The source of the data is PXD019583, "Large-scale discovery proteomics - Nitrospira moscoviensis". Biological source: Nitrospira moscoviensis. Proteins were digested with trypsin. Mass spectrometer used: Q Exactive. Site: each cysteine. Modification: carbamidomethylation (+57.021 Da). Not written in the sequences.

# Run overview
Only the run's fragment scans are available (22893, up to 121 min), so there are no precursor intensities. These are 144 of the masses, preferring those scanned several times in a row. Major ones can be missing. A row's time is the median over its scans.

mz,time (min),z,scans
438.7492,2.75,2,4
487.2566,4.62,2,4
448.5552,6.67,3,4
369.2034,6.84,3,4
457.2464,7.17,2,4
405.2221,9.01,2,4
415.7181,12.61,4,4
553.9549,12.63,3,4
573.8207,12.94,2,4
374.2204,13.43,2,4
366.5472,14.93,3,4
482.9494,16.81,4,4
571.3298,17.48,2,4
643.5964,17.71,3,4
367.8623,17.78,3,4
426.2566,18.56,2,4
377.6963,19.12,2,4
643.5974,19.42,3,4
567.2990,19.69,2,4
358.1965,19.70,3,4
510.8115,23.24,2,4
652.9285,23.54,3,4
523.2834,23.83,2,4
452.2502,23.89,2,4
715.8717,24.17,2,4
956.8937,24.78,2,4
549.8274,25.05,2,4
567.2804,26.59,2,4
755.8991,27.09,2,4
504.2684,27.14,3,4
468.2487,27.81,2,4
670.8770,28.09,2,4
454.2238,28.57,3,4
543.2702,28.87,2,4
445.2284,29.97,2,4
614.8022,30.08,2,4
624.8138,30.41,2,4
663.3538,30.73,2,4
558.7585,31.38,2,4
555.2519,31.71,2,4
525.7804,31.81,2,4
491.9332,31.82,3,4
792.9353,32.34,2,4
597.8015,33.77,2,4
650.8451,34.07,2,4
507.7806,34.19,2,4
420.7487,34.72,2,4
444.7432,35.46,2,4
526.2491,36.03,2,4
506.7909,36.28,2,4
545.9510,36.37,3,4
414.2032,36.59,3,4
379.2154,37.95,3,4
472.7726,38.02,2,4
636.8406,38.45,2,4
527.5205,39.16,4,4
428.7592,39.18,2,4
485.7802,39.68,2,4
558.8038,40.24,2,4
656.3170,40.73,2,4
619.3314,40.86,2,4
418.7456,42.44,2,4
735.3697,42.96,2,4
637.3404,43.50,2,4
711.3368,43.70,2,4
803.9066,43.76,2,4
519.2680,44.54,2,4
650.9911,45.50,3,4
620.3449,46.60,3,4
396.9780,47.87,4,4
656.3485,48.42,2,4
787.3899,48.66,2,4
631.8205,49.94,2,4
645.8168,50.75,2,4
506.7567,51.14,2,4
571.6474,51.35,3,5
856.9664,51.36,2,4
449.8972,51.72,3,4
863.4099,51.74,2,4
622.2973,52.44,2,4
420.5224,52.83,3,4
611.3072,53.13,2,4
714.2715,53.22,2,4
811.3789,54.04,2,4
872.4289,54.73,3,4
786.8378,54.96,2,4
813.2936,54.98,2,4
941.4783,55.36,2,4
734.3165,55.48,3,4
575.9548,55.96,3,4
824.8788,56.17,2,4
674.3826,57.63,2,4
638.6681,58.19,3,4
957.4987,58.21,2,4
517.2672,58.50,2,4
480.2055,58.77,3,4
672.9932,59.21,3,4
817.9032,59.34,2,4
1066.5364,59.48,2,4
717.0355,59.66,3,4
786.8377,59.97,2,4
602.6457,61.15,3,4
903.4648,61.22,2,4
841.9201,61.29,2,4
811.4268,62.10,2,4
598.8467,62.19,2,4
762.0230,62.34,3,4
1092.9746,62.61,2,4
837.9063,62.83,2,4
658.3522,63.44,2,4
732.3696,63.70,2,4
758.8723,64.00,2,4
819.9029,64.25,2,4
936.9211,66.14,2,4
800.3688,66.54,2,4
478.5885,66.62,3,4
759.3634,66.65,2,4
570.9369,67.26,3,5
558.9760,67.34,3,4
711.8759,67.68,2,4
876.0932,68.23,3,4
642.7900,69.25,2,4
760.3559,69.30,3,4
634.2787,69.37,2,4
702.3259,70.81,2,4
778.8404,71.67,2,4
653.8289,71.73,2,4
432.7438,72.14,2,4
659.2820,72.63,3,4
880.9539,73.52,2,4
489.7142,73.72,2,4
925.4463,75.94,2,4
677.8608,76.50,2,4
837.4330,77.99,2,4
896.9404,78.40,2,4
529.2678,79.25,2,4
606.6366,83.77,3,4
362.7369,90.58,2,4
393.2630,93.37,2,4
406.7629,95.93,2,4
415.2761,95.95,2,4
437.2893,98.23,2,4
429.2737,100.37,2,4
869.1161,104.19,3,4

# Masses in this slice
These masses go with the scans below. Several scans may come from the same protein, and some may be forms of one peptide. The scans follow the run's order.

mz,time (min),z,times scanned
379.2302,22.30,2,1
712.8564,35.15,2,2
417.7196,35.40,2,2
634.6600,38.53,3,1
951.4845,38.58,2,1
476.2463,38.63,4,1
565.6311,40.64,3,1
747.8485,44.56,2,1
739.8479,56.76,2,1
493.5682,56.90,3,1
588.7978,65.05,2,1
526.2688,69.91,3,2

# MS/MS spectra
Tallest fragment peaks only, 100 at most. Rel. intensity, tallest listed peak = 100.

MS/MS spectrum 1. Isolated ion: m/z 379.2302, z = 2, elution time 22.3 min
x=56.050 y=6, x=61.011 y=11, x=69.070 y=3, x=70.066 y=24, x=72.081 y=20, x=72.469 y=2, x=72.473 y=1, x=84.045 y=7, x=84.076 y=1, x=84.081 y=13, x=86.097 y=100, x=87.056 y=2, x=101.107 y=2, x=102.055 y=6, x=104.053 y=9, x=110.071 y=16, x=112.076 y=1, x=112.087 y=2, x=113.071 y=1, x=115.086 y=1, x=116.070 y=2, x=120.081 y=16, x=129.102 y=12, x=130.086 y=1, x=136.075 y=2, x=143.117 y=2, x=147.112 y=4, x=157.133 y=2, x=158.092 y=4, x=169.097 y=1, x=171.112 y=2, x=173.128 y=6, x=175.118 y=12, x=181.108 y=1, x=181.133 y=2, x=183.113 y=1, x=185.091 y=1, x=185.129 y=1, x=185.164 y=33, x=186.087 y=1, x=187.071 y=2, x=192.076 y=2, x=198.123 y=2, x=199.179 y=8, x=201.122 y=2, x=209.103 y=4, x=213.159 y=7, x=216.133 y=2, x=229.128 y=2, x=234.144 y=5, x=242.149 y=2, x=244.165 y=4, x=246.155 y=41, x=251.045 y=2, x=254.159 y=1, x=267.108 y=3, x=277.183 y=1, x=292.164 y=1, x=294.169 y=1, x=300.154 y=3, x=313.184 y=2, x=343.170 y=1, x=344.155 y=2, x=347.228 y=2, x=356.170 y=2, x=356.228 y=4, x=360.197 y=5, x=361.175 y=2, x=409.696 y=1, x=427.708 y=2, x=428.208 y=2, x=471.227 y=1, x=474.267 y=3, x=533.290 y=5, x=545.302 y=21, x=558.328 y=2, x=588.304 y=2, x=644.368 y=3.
First choice: IVALDAR [0.95]
From: Putative RND efflux system, membrane fusion protein (NITMOv2_0021, A0A0K2G6B4)
What each peak is: 72.08 -> imm V, 86.10 -> imm L/I, 112.09 -> imm R-NH3, 143.12 -> VA-CO internal, 157.13 -> AL-CO internal, 158.09 -> y1-NH3+, 171.11 -> VA internal, 175.12 -> y1+, 185.13 -> AL internal, 185.16 -> a2+, 187.07 -> DA internal, 213.16 -> b2+, 229.13 -> y2-NH3+, 246.16 -> y2+, 300.15 -> ALD internal, 343.17 -> y3-H2O+, 344.16 -> y3-NH3+, 474.27 -> y4+, 545.30 -> y5+, 644.37 -> y6+

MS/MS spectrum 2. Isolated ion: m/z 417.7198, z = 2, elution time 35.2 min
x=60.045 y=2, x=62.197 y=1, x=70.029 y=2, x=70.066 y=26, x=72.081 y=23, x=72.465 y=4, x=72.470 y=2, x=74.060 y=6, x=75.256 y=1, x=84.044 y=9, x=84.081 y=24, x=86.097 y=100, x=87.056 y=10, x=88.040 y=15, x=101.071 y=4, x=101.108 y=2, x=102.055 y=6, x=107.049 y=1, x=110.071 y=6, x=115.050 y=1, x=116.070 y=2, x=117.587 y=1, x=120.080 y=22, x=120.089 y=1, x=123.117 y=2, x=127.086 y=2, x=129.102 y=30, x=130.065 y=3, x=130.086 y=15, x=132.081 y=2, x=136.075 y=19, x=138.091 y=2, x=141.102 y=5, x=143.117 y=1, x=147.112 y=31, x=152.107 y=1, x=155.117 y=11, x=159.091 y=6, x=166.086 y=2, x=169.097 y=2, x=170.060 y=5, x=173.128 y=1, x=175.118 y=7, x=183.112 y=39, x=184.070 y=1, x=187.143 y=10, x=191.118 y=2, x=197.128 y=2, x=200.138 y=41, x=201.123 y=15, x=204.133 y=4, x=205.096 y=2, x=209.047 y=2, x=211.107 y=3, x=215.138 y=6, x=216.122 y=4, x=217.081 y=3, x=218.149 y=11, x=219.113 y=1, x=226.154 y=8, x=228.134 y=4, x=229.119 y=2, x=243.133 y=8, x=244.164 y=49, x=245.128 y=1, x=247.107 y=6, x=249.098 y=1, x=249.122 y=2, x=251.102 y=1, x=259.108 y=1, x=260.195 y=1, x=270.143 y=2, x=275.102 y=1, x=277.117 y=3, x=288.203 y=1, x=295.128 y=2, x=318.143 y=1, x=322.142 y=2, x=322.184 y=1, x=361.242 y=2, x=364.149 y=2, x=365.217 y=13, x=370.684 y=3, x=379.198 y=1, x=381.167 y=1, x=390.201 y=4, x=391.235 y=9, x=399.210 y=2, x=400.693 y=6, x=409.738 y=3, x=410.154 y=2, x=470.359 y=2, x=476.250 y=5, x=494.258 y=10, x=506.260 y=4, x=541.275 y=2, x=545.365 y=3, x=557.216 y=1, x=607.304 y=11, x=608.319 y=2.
First choice: NLTDFPK [0.98]
From: Xaa-Pro aminopeptidase (pepP, A0A0K2GFL6)
What each peak is: 70.07 -> imm P, 74.06 -> imm T, 84.08 -> imm K-NH3, 86.10 -> imm L/I, 87.06 -> a1+, 88.04 -> imm D, 101.11 -> imm K, 120.08 -> imm F, 129.10 -> y1-H2O+, 130.09 -> y1-NH3+, 147.11 -> y1+, 187.14 -> LT-CO internal, 197.13 -> LT-H2O internal, 200.14 -> a2+, 211.11 -> b2-NH3+, 215.14 -> LT internal, 217.08 -> TD internal, 226.15 -> y2-H2O+, 228.13 -> b2+, 244.16 -> y2+, 245.13 -> FP internal, 364.15 -> TDF internal, 391.24 -> y3+, 506.26 -> y4+, 607.30 -> y5+

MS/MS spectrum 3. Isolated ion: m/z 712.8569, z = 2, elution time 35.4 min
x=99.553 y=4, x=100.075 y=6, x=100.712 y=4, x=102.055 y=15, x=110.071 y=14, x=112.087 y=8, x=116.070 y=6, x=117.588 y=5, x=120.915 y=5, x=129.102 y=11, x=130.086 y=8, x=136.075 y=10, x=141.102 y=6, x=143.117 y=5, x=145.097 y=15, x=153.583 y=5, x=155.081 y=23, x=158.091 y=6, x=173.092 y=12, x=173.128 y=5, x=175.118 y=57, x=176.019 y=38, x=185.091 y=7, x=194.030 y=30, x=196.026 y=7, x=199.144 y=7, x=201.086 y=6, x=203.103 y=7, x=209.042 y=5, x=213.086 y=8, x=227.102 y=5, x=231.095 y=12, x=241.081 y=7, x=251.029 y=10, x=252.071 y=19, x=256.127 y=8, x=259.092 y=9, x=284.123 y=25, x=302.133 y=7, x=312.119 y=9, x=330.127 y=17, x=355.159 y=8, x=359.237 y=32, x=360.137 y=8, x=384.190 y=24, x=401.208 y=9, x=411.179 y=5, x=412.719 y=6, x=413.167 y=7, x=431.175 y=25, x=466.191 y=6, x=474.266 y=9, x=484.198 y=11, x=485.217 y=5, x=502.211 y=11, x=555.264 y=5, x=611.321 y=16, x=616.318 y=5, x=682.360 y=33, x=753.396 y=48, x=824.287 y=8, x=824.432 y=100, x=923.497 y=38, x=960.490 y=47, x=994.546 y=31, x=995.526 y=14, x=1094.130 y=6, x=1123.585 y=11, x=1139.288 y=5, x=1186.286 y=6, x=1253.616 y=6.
First choice: ATEEAVAAAHDALR [0.99]
From: Xaa-Pro aminopeptidase (pepP, A0A0K2GFL6)
What each peak is: 102.06 -> imm E, 110.07 -> imm H, 112.09 -> imm R-NH3, 145.10 -> a2+, 155.08 -> b2-H2O+, 158.09 -> y1-NH3+, 173.09 -> b2+, 175.12 -> y1+, 201.09 -> EA internal, 203.10 -> TE-CO internal, 213.09 -> TE-H2O internal, 231.10 -> TE internal, 241.08 -> EE-H2O internal, 259.09 -> EE internal, 284.12 -> b3-H2O+, 302.13 -> b3+, 312.12 -> EEA-H2O internal, 330.13 -> EEA internal, 359.24 -> y3+, 360.14 -> TEE internal, 412.72 -> y8++, 413.17 -> b4-H2O+, 431.18 -> b4+, 474.27 -> y4+, 484.20 -> b5-H2O+, 502.21 -> b5+, 611.32 -> y5+, 682.36 -> y6+, 753.40 -> y7+, 824.43 -> y8+, 923.50 -> y9+, 994.55 -> y10+, 1123.59 -> y11+

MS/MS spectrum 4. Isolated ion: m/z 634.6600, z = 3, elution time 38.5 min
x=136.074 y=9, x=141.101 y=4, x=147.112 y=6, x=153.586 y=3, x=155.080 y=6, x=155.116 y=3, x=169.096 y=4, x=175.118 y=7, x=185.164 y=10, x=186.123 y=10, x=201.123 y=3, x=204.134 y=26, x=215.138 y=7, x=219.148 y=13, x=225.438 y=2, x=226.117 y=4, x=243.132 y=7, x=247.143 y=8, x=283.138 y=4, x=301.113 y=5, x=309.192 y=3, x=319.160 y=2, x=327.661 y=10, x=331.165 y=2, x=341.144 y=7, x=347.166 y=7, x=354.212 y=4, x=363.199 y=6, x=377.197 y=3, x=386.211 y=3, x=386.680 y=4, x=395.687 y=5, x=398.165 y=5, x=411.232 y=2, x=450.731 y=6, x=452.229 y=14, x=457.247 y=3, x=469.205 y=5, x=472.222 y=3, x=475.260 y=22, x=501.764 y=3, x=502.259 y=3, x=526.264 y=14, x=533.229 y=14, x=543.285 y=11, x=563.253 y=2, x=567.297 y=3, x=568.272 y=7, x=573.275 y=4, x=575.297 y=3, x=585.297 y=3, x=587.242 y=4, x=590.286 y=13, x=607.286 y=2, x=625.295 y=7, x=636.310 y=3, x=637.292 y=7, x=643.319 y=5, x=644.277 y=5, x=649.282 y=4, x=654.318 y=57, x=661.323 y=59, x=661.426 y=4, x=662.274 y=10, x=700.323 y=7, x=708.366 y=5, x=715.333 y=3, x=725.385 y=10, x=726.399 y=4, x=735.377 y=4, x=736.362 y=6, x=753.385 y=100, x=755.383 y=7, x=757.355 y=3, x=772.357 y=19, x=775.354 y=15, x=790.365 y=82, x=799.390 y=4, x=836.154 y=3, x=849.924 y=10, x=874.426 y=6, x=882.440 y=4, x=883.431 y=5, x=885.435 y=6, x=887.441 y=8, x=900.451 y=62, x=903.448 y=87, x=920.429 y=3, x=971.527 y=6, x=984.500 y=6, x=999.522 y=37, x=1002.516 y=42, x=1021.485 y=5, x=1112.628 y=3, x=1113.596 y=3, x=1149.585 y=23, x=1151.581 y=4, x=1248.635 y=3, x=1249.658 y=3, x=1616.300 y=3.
First choice: KGPAGDQVFVIEADRDGK [0.99]
From: Putative RND efflux system, membrane fusion protein (NITMOv2_0021, A0A0K2G6B4)
What each peak is: 147.11 -> y1+, 155.08 -> GP internal, 169.10 -> b2-NH3+, 186.12 -> b2+, 204.13 -> y2+, 215.14 -> IE-CO internal, 219.15 -> VF-CO internal, 226.12 -> GPA internal, 243.13 -> IE internal, 247.14 -> VF internal, 283.14 -> GPAG internal, 301.11 -> GDQ internal, 319.16 -> y3+, 327.66 -> b7++, 331.17 -> y6++, 341.14 -> PAGD internal, 354.21 -> b4+, 377.20 -> b8++, 386.68 -> y7-H2O++, 395.69 -> y7++, 411.23 -> b5+, 450.73 -> b9++, 452.23 -> y8++, 457.25 -> y4-H2O+, 469.21 -> PAGDQ internal, 475.26 -> y4+, 501.76 -> y9++, 526.26 -> b6+, 568.27 -> PAGDQV internal, 575.30 -> y10++, 590.29 -> y5+, 636.31 -> b7-H2O+, 637.29 -> b7-NH3+, 643.32 -> y6-H2O+, 654.32 -> b7+, 661.32 -> y6+, 735.38 -> b8-H2O+, 736.36 -> b8-NH3+, 753.39 -> b8+, 772.36 -> y7-H2O+, 790.37 -> y7+, 849.92 -> b16++, 882.44 -> b9-H2O+, 883.43 -> b9-NH3+, 885.44 -> y8-H2O+, 887.44 -> y17++, 900.45 -> b9+, 903.45 -> y8+, 971.53 -> a10+, 984.50 -> y9-H2O+, 999.52 -> b10+, 1002.52 -> y9+, 1149.59 -> y10+

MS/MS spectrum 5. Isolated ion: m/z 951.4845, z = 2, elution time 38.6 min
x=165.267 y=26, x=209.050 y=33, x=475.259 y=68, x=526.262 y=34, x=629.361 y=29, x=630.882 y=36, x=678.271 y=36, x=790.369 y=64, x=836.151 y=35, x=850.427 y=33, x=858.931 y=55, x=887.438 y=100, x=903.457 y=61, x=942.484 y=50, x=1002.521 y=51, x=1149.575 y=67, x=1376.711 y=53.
The same neutral mass as scan 4, in a different charge state and at about the same time. Shared peaks include scan 4's b6+, y4+, y7+, y8+, y9+, y10+ and y17++.
First choice: KGPAGDQVFVIEADRDGK [0.90]
From: Putative RND efflux system, membrane fusion protein (NITMOv2_0021, A0A0K2G6B4)
What each peak is: 475.26 -> y4+, 526.26 -> b6+, 790.37 -> y7+, 850.43 -> y16-NH3++, 858.93 -> y16++, 887.44 -> y17++, 903.46 -> y8+, 942.48 -> precursor-H2O++, 1002.52 -> y9+, 1149.58 -> y10+, 1376.71 -> y12+

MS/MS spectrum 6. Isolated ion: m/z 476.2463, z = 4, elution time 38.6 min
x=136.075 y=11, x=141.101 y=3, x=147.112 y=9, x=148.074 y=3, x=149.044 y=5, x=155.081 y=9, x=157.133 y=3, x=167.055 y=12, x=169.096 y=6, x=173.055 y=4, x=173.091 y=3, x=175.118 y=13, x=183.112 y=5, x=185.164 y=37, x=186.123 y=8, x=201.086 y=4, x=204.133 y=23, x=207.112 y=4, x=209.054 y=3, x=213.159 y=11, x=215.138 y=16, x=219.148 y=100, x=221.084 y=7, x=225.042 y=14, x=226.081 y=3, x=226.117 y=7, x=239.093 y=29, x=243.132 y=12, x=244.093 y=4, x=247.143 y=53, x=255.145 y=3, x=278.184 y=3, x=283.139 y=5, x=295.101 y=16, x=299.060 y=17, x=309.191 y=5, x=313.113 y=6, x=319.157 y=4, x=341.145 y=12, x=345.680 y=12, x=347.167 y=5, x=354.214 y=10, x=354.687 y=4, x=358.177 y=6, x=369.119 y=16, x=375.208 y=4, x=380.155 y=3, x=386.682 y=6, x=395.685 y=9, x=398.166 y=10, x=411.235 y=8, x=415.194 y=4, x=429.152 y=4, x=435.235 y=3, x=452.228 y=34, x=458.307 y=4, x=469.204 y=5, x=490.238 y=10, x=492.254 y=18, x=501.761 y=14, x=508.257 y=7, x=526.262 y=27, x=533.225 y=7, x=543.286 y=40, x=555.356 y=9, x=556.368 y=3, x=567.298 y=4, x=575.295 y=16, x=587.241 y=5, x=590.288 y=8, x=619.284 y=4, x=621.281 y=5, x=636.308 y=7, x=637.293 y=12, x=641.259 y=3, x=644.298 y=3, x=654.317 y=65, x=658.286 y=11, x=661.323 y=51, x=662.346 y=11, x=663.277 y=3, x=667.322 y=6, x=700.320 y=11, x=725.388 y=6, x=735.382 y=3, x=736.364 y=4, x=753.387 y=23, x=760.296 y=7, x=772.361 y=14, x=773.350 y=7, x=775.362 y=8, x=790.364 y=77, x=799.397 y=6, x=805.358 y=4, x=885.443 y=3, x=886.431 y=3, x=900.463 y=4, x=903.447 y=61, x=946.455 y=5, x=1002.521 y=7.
Same neutral mass as scan 5, in a different charge state and at about the same time. The peaks in common include that scan's b6+, y7+, y8+ and y9+.
First choice: KGPAGDQVFVIEADRDGK [0.99]
From: Putative RND efflux system, membrane fusion protein (NITMOv2_0021, A0A0K2G6B4)
What each peak is: 147.11 -> y1+, 155.08 -> GP internal, 169.10 -> b2-NH3+, 173.06 -> GD internal, 173.09 -> EA-CO internal, 185.16 -> VI-CO internal, 186.12 -> b2+, 201.09 -> EA internal, 204.13 -> y2+, 213.16 -> VI internal, 215.14 -> IE-CO internal, 219.15 -> VF-CO internal, 226.12 -> GPA internal, 243.13 -> IE internal, 244.09 -> DQ internal, 247.14 -> VF internal, 283.14 -> GPAG internal, 319.16 -> y3+, 341.15 -> PAGD internal, 354.21 -> b4+, 386.68 -> y7-H2O++, 395.69 -> y7++, 411.24 -> b5+, 452.23 -> y8++, 469.20 -> PAGDQ internal, 501.76 -> y9++, 508.26 -> b6-H2O+, 526.26 -> b6+, 575.30 -> y10++, 590.29 -> y5+, 636.31 -> b7-H2O+, 637.29 -> b7-NH3+, 644.30 -> y6-NH3+, 654.32 -> b7+, 661.32 -> y6+, 725.39 -> a8+, 735.38 -> b8-H2O+, 736.36 -> b8-NH3+, 753.39 -> b8+, 772.36 -> y7-H2O+, 773.35 -> y7-NH3+, 790.36 -> y7+, 885.44 -> y8-H2O+, 886.43 -> y8-NH3+, 900.46 -> b9+, 903.45 -> y8+, 1002.52 -> y9+

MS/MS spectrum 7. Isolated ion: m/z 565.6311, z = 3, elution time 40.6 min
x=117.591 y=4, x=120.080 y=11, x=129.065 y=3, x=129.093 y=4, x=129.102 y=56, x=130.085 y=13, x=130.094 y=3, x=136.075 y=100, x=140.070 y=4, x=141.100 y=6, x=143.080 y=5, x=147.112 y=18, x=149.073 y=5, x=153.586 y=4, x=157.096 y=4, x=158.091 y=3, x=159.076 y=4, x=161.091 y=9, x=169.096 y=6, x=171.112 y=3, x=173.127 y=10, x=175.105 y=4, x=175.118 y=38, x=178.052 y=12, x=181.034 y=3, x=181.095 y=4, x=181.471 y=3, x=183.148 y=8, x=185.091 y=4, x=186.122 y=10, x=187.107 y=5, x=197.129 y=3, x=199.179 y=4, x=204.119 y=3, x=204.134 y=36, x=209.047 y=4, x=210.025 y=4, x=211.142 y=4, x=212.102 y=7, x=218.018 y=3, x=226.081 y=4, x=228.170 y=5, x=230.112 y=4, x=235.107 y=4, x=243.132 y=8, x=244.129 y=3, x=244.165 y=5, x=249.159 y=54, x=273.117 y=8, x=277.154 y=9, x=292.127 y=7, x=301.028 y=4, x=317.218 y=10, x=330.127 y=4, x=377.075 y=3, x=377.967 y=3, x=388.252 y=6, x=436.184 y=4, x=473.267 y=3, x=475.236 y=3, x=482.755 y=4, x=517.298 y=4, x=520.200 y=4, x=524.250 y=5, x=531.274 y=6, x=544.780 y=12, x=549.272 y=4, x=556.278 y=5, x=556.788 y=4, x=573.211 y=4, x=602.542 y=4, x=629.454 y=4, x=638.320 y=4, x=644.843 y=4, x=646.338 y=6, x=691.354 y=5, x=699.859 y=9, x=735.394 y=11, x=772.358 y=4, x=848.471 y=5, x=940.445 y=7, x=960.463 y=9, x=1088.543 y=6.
First choice: LYQTVKDAQEEAIGK via the M+2 peak [0.99]
From: Xaa-Pro aminopeptidase (pepP, A0A0K2GFL6)
What each peak is: 129.10 -> y1-H2O+, 130.09 -> y1-NH3+, 136.08 -> imm Y, 147.11 -> y1+, 171.11 -> IG internal, 186.12 -> y2-H2O+, 187.11 -> y2-NH3+, 204.13 -> y2+, 212.10 -> QT-H2O internal, 228.17 -> VK internal, 230.11 -> QT internal, 244.13 -> KD internal, 249.16 -> a2+, 277.15 -> b2+, 292.13 -> YQ internal, 317.22 -> y3+, 330.13 -> EEA internal, 388.25 -> y4+, 517.30 -> y5+, 544.78 -> y10++, 644.84 -> y12++, 646.34 -> y6+, 699.86 -> y13-H2O++, 960.46 -> y9+, 1088.54 -> y10+

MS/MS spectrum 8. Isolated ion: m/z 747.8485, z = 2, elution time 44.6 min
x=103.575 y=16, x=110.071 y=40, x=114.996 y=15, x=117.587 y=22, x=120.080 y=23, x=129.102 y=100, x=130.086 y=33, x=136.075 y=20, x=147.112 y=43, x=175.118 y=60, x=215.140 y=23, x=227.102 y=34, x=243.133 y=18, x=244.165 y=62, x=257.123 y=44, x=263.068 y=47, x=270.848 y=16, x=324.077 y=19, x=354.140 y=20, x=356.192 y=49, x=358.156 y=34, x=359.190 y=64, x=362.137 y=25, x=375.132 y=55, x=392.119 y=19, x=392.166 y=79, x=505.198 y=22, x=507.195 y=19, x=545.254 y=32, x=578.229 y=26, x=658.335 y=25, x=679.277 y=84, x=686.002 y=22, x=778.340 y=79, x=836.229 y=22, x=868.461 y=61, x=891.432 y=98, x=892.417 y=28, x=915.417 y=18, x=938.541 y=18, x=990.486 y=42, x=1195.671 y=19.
First choice: IEDM[+15.9949]VLVTADGCR [0.99]
From: Xaa-Pro aminopeptidase (pepP, A0A0K2GFL6)
What each peak is: 175.12 -> y1+, 215.14 -> a2+, 243.13 -> b2+, 358.16 -> b3+, 362.14 -> DM[+15.9949]V internal, 392.17 -> y3+, 505.20 -> b4+, 507.20 -> y4+, 578.23 -> y5+, 679.28 -> y6+, 778.34 -> y7+, 891.43 -> y8+, 990.49 -> y9+

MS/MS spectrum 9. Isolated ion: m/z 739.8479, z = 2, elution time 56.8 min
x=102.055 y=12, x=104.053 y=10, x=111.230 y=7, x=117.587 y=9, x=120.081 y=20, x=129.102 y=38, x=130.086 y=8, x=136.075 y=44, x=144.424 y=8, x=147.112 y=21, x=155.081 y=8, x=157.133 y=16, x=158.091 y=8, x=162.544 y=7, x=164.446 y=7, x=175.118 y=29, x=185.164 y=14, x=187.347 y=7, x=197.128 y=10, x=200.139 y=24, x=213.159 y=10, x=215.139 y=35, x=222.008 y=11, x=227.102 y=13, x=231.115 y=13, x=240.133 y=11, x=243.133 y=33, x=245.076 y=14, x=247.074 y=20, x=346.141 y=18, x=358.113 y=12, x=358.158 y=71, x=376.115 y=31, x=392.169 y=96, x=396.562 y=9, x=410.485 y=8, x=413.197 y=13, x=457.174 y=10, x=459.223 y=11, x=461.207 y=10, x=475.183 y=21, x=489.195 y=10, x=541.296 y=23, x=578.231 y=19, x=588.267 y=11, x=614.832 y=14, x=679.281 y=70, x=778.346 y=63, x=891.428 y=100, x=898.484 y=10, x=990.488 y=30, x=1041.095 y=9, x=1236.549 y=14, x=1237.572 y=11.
Relative to scan 8, the neutral mass is about 16.00 Da lighter. The peaks in common include scan 8's b3+, y1+, y3+, y5+, y6+, y7+, y8+ and y9+. Shifted by that mass: scan 8's b4+ to 489.20.
First choice: IEDMVLVTADGCR [0.99]
From: Xaa-Pro aminopeptidase (pepP, A0A0K2GFL6)
What each peak is: 102.06 -> imm E, 104.05 -> imm M, 158.09 -> y1-NH3+, 175.12 -> y1+, 185.16 -> VL-CO internal, 213.16 -> VL internal, 215.14 -> a2+, 231.12 -> MV internal, 243.13 -> b2+, 245.08 -> ED internal, 247.07 -> DM internal, 346.14 -> DMV internal, 358.16 -> b3+, 376.12 -> EDM internal, 392.17 -> y3+, 459.22 -> DMVL internal, 461.21 -> a4+, 475.18 -> EDMV internal, 489.20 -> b4+, 578.23 -> y5+, 588.27 -> b5+, 679.28 -> y6+, 778.35 -> y7+, 891.43 -> y8+, 990.49 -> y9+, 1236.55 -> y11+

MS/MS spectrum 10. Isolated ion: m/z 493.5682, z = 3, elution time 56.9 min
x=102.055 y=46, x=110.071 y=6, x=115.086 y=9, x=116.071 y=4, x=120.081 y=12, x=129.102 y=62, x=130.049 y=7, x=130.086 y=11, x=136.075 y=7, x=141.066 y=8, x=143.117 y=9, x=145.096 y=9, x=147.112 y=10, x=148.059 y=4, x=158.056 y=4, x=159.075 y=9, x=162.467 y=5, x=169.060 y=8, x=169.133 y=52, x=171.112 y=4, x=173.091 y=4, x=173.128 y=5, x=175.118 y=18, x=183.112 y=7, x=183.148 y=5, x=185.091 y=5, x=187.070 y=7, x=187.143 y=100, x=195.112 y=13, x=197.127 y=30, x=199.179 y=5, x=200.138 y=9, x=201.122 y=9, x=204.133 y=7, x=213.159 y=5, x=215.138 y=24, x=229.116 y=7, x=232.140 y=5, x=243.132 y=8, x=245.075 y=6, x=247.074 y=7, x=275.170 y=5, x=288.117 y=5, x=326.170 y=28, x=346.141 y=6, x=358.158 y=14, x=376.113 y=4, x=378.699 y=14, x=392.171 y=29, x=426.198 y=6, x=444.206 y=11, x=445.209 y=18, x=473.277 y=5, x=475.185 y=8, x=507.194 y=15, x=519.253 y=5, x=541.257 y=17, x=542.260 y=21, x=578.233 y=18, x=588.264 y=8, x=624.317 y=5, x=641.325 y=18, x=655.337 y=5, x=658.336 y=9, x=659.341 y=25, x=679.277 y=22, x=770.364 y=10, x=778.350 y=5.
The same neutral mass as scan 9, at another charge and at about the same time. Shared peaks include scan 9's b2+, b3+, b5+, y1+, y3+, y5+, y6+ and y7+.
First choice: IEDMVLVTADGCR [0.99]
From: Xaa-Pro aminopeptidase (pepP, A0A0K2GFL6)
What each peak is: 102.06 -> imm E, 175.12 -> y1+, 215.14 -> a2+, 243.13 -> b2+, 358.16 -> b3+, 392.17 -> y3+, 507.19 -> y4+, 578.23 -> y5+, 588.26 -> b5+, 679.28 -> y6+, 778.35 -> y7+

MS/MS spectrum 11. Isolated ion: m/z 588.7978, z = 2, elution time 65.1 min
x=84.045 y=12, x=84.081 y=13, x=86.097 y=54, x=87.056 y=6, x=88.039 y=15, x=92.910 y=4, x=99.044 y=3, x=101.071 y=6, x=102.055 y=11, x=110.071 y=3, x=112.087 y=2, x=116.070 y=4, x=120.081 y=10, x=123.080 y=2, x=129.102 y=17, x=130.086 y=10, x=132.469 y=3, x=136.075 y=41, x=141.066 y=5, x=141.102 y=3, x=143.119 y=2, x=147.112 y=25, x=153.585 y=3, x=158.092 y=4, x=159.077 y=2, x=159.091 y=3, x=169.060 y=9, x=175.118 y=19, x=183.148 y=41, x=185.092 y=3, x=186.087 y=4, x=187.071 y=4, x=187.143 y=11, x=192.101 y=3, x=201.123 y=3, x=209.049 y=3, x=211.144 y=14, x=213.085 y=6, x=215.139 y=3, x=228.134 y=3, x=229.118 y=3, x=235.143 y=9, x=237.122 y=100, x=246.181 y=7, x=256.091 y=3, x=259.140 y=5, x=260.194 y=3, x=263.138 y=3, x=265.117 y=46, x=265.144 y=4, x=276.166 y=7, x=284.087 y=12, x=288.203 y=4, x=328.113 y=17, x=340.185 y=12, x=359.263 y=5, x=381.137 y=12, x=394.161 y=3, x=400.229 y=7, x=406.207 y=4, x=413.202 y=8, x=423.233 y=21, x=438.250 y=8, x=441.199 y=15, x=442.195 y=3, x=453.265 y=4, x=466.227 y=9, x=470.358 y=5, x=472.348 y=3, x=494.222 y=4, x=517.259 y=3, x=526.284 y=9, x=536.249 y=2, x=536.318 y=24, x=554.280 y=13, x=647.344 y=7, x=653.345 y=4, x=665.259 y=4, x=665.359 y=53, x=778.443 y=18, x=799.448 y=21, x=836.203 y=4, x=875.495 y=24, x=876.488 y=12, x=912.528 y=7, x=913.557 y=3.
First choice: EGDPIEIFTR [0.99]
From: Putative RND efflux system, membrane fusion protein (NITMOv2_0021, A0A0K2G6B4)
What each peak is: 84.05 -> imm E-H2O, 86.10 -> imm L/I, 88.04 -> imm D, 102.06 -> a1+, 112.09 -> imm R-NH3, 120.08 -> imm F, 158.09 -> y1-NH3+, 159.08 -> a2+, 169.06 -> b2-H2O+, 175.12 -> y1+, 187.07 -> b2+, 259.14 -> y2-NH3+, 276.17 -> y2+, 284.09 -> b3-H2O+, 340.19 -> PIE internal, 381.14 -> b4-H2O+, 406.21 -> y3-NH3+, 423.23 -> y3+, 438.25 -> y7++, 494.22 -> b5-H2O+, 536.32 -> y4+, 647.34 -> y5-H2O+, 665.36 -> y5+, 778.44 -> y6+, 875.50 -> y7+

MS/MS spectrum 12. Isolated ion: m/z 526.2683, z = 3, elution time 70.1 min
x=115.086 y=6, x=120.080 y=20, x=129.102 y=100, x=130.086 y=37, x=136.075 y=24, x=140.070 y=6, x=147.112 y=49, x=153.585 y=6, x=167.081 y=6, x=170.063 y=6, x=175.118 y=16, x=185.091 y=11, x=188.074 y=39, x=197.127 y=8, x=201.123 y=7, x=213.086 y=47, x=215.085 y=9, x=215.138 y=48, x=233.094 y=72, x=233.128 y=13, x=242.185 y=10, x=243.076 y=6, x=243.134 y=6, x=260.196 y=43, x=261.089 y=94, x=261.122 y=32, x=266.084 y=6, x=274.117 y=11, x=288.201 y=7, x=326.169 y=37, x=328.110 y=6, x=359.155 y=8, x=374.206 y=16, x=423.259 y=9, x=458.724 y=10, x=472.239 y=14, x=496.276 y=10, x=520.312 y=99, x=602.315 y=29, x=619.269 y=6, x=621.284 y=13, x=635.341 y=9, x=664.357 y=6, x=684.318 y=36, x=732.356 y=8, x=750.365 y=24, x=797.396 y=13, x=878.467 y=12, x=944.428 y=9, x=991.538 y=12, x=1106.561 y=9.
First choice: MELPDLKDDPYLK [0.99]
From: Transcriptional regulator, MarR family (NITMOv2_0471, A0A0K2G8K2)
What each peak is: 129.10 -> y1-H2O+, 130.09 -> y1-NH3+, 136.08 -> imm Y, 147.11 -> y1+, 185.09 -> PD-CO internal, 213.09 -> PD internal, 215.14 -> EL-CO internal, 233.09 -> a2+, 233.13 -> PY-CO internal, 242.19 -> y2-H2O+, 243.08 -> b2-H2O+, 243.13 -> EL internal, 260.20 -> y2+, 261.09 -> b2+, 261.12 -> PY internal, 326.17 -> LPD internal, 359.16 -> KDD internal, 374.21 -> PYL internal, 423.26 -> y3+, 472.24 -> DLKD internal, 496.28 -> y8++, 520.31 -> y4+, 602.32 -> y10++, 635.34 -> y5+, 684.32 -> PDLKDD internal, 732.36 -> y6-H2O+, 750.37 -> y6+, 878.47 -> y7+, 991.54 -> y8+, 1106.56 -> y9+

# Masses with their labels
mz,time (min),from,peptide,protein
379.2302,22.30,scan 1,IVALDAR,"Putative RND efflux system, membrane fusion protein (A0A0K2G6B4)"
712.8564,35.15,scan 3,ATEEAVAAAHDALR,pepP
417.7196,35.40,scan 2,NLTDFPK,pepP
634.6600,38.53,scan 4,KGPAGDQVFVIEADRDGK,"Putative RND efflux system, membrane fusion protein (A0A0K2G6B4)"
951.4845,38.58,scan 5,KGPAGDQVFVIEADRDGK,"Putative RND efflux system, membrane fusion protein (A0A0K2G6B4)"
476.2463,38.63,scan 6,KGPAGDQVFVIEADRDGK,"Putative RND efflux system, membrane fusion protein (A0A0K2G6B4)"
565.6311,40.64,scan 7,LYQTVKDAQEEAIGK via the M+2 peak,pepP
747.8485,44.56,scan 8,IEDM[+15.9949]VLVTADGCR,pepP
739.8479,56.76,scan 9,IEDMVLVTADGCR,pepP
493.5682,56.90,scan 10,IEDMVLVTADGCR,pepP
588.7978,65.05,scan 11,EGDPIEIFTR,"Putative RND efflux system, membrane fusion protein (A0A0K2G6B4)"
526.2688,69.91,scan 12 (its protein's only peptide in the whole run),MELPDLKDDPYLK,"Transcriptional regulator, MarR family (A0A0K2G8K2) (rests on one peptide)"

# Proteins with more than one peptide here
- Scans 1, 4, 5, 6 and 11: 3 peptides of Putative RND efflux system, membrane fusion protein (NITMOv2_0021, A0A0K2G6B4). These scans cover residues 221-230, 240-246 and 295-312 of its 375 residues.
- Scans 2, 3, 7, 8, 9 and 10: 4 peptides of Xaa-Pro aminopeptidase (pepP, A0A0K2GFL6). These scans cover residues 153-166, 263-277 and 359-378 of its 383 residues.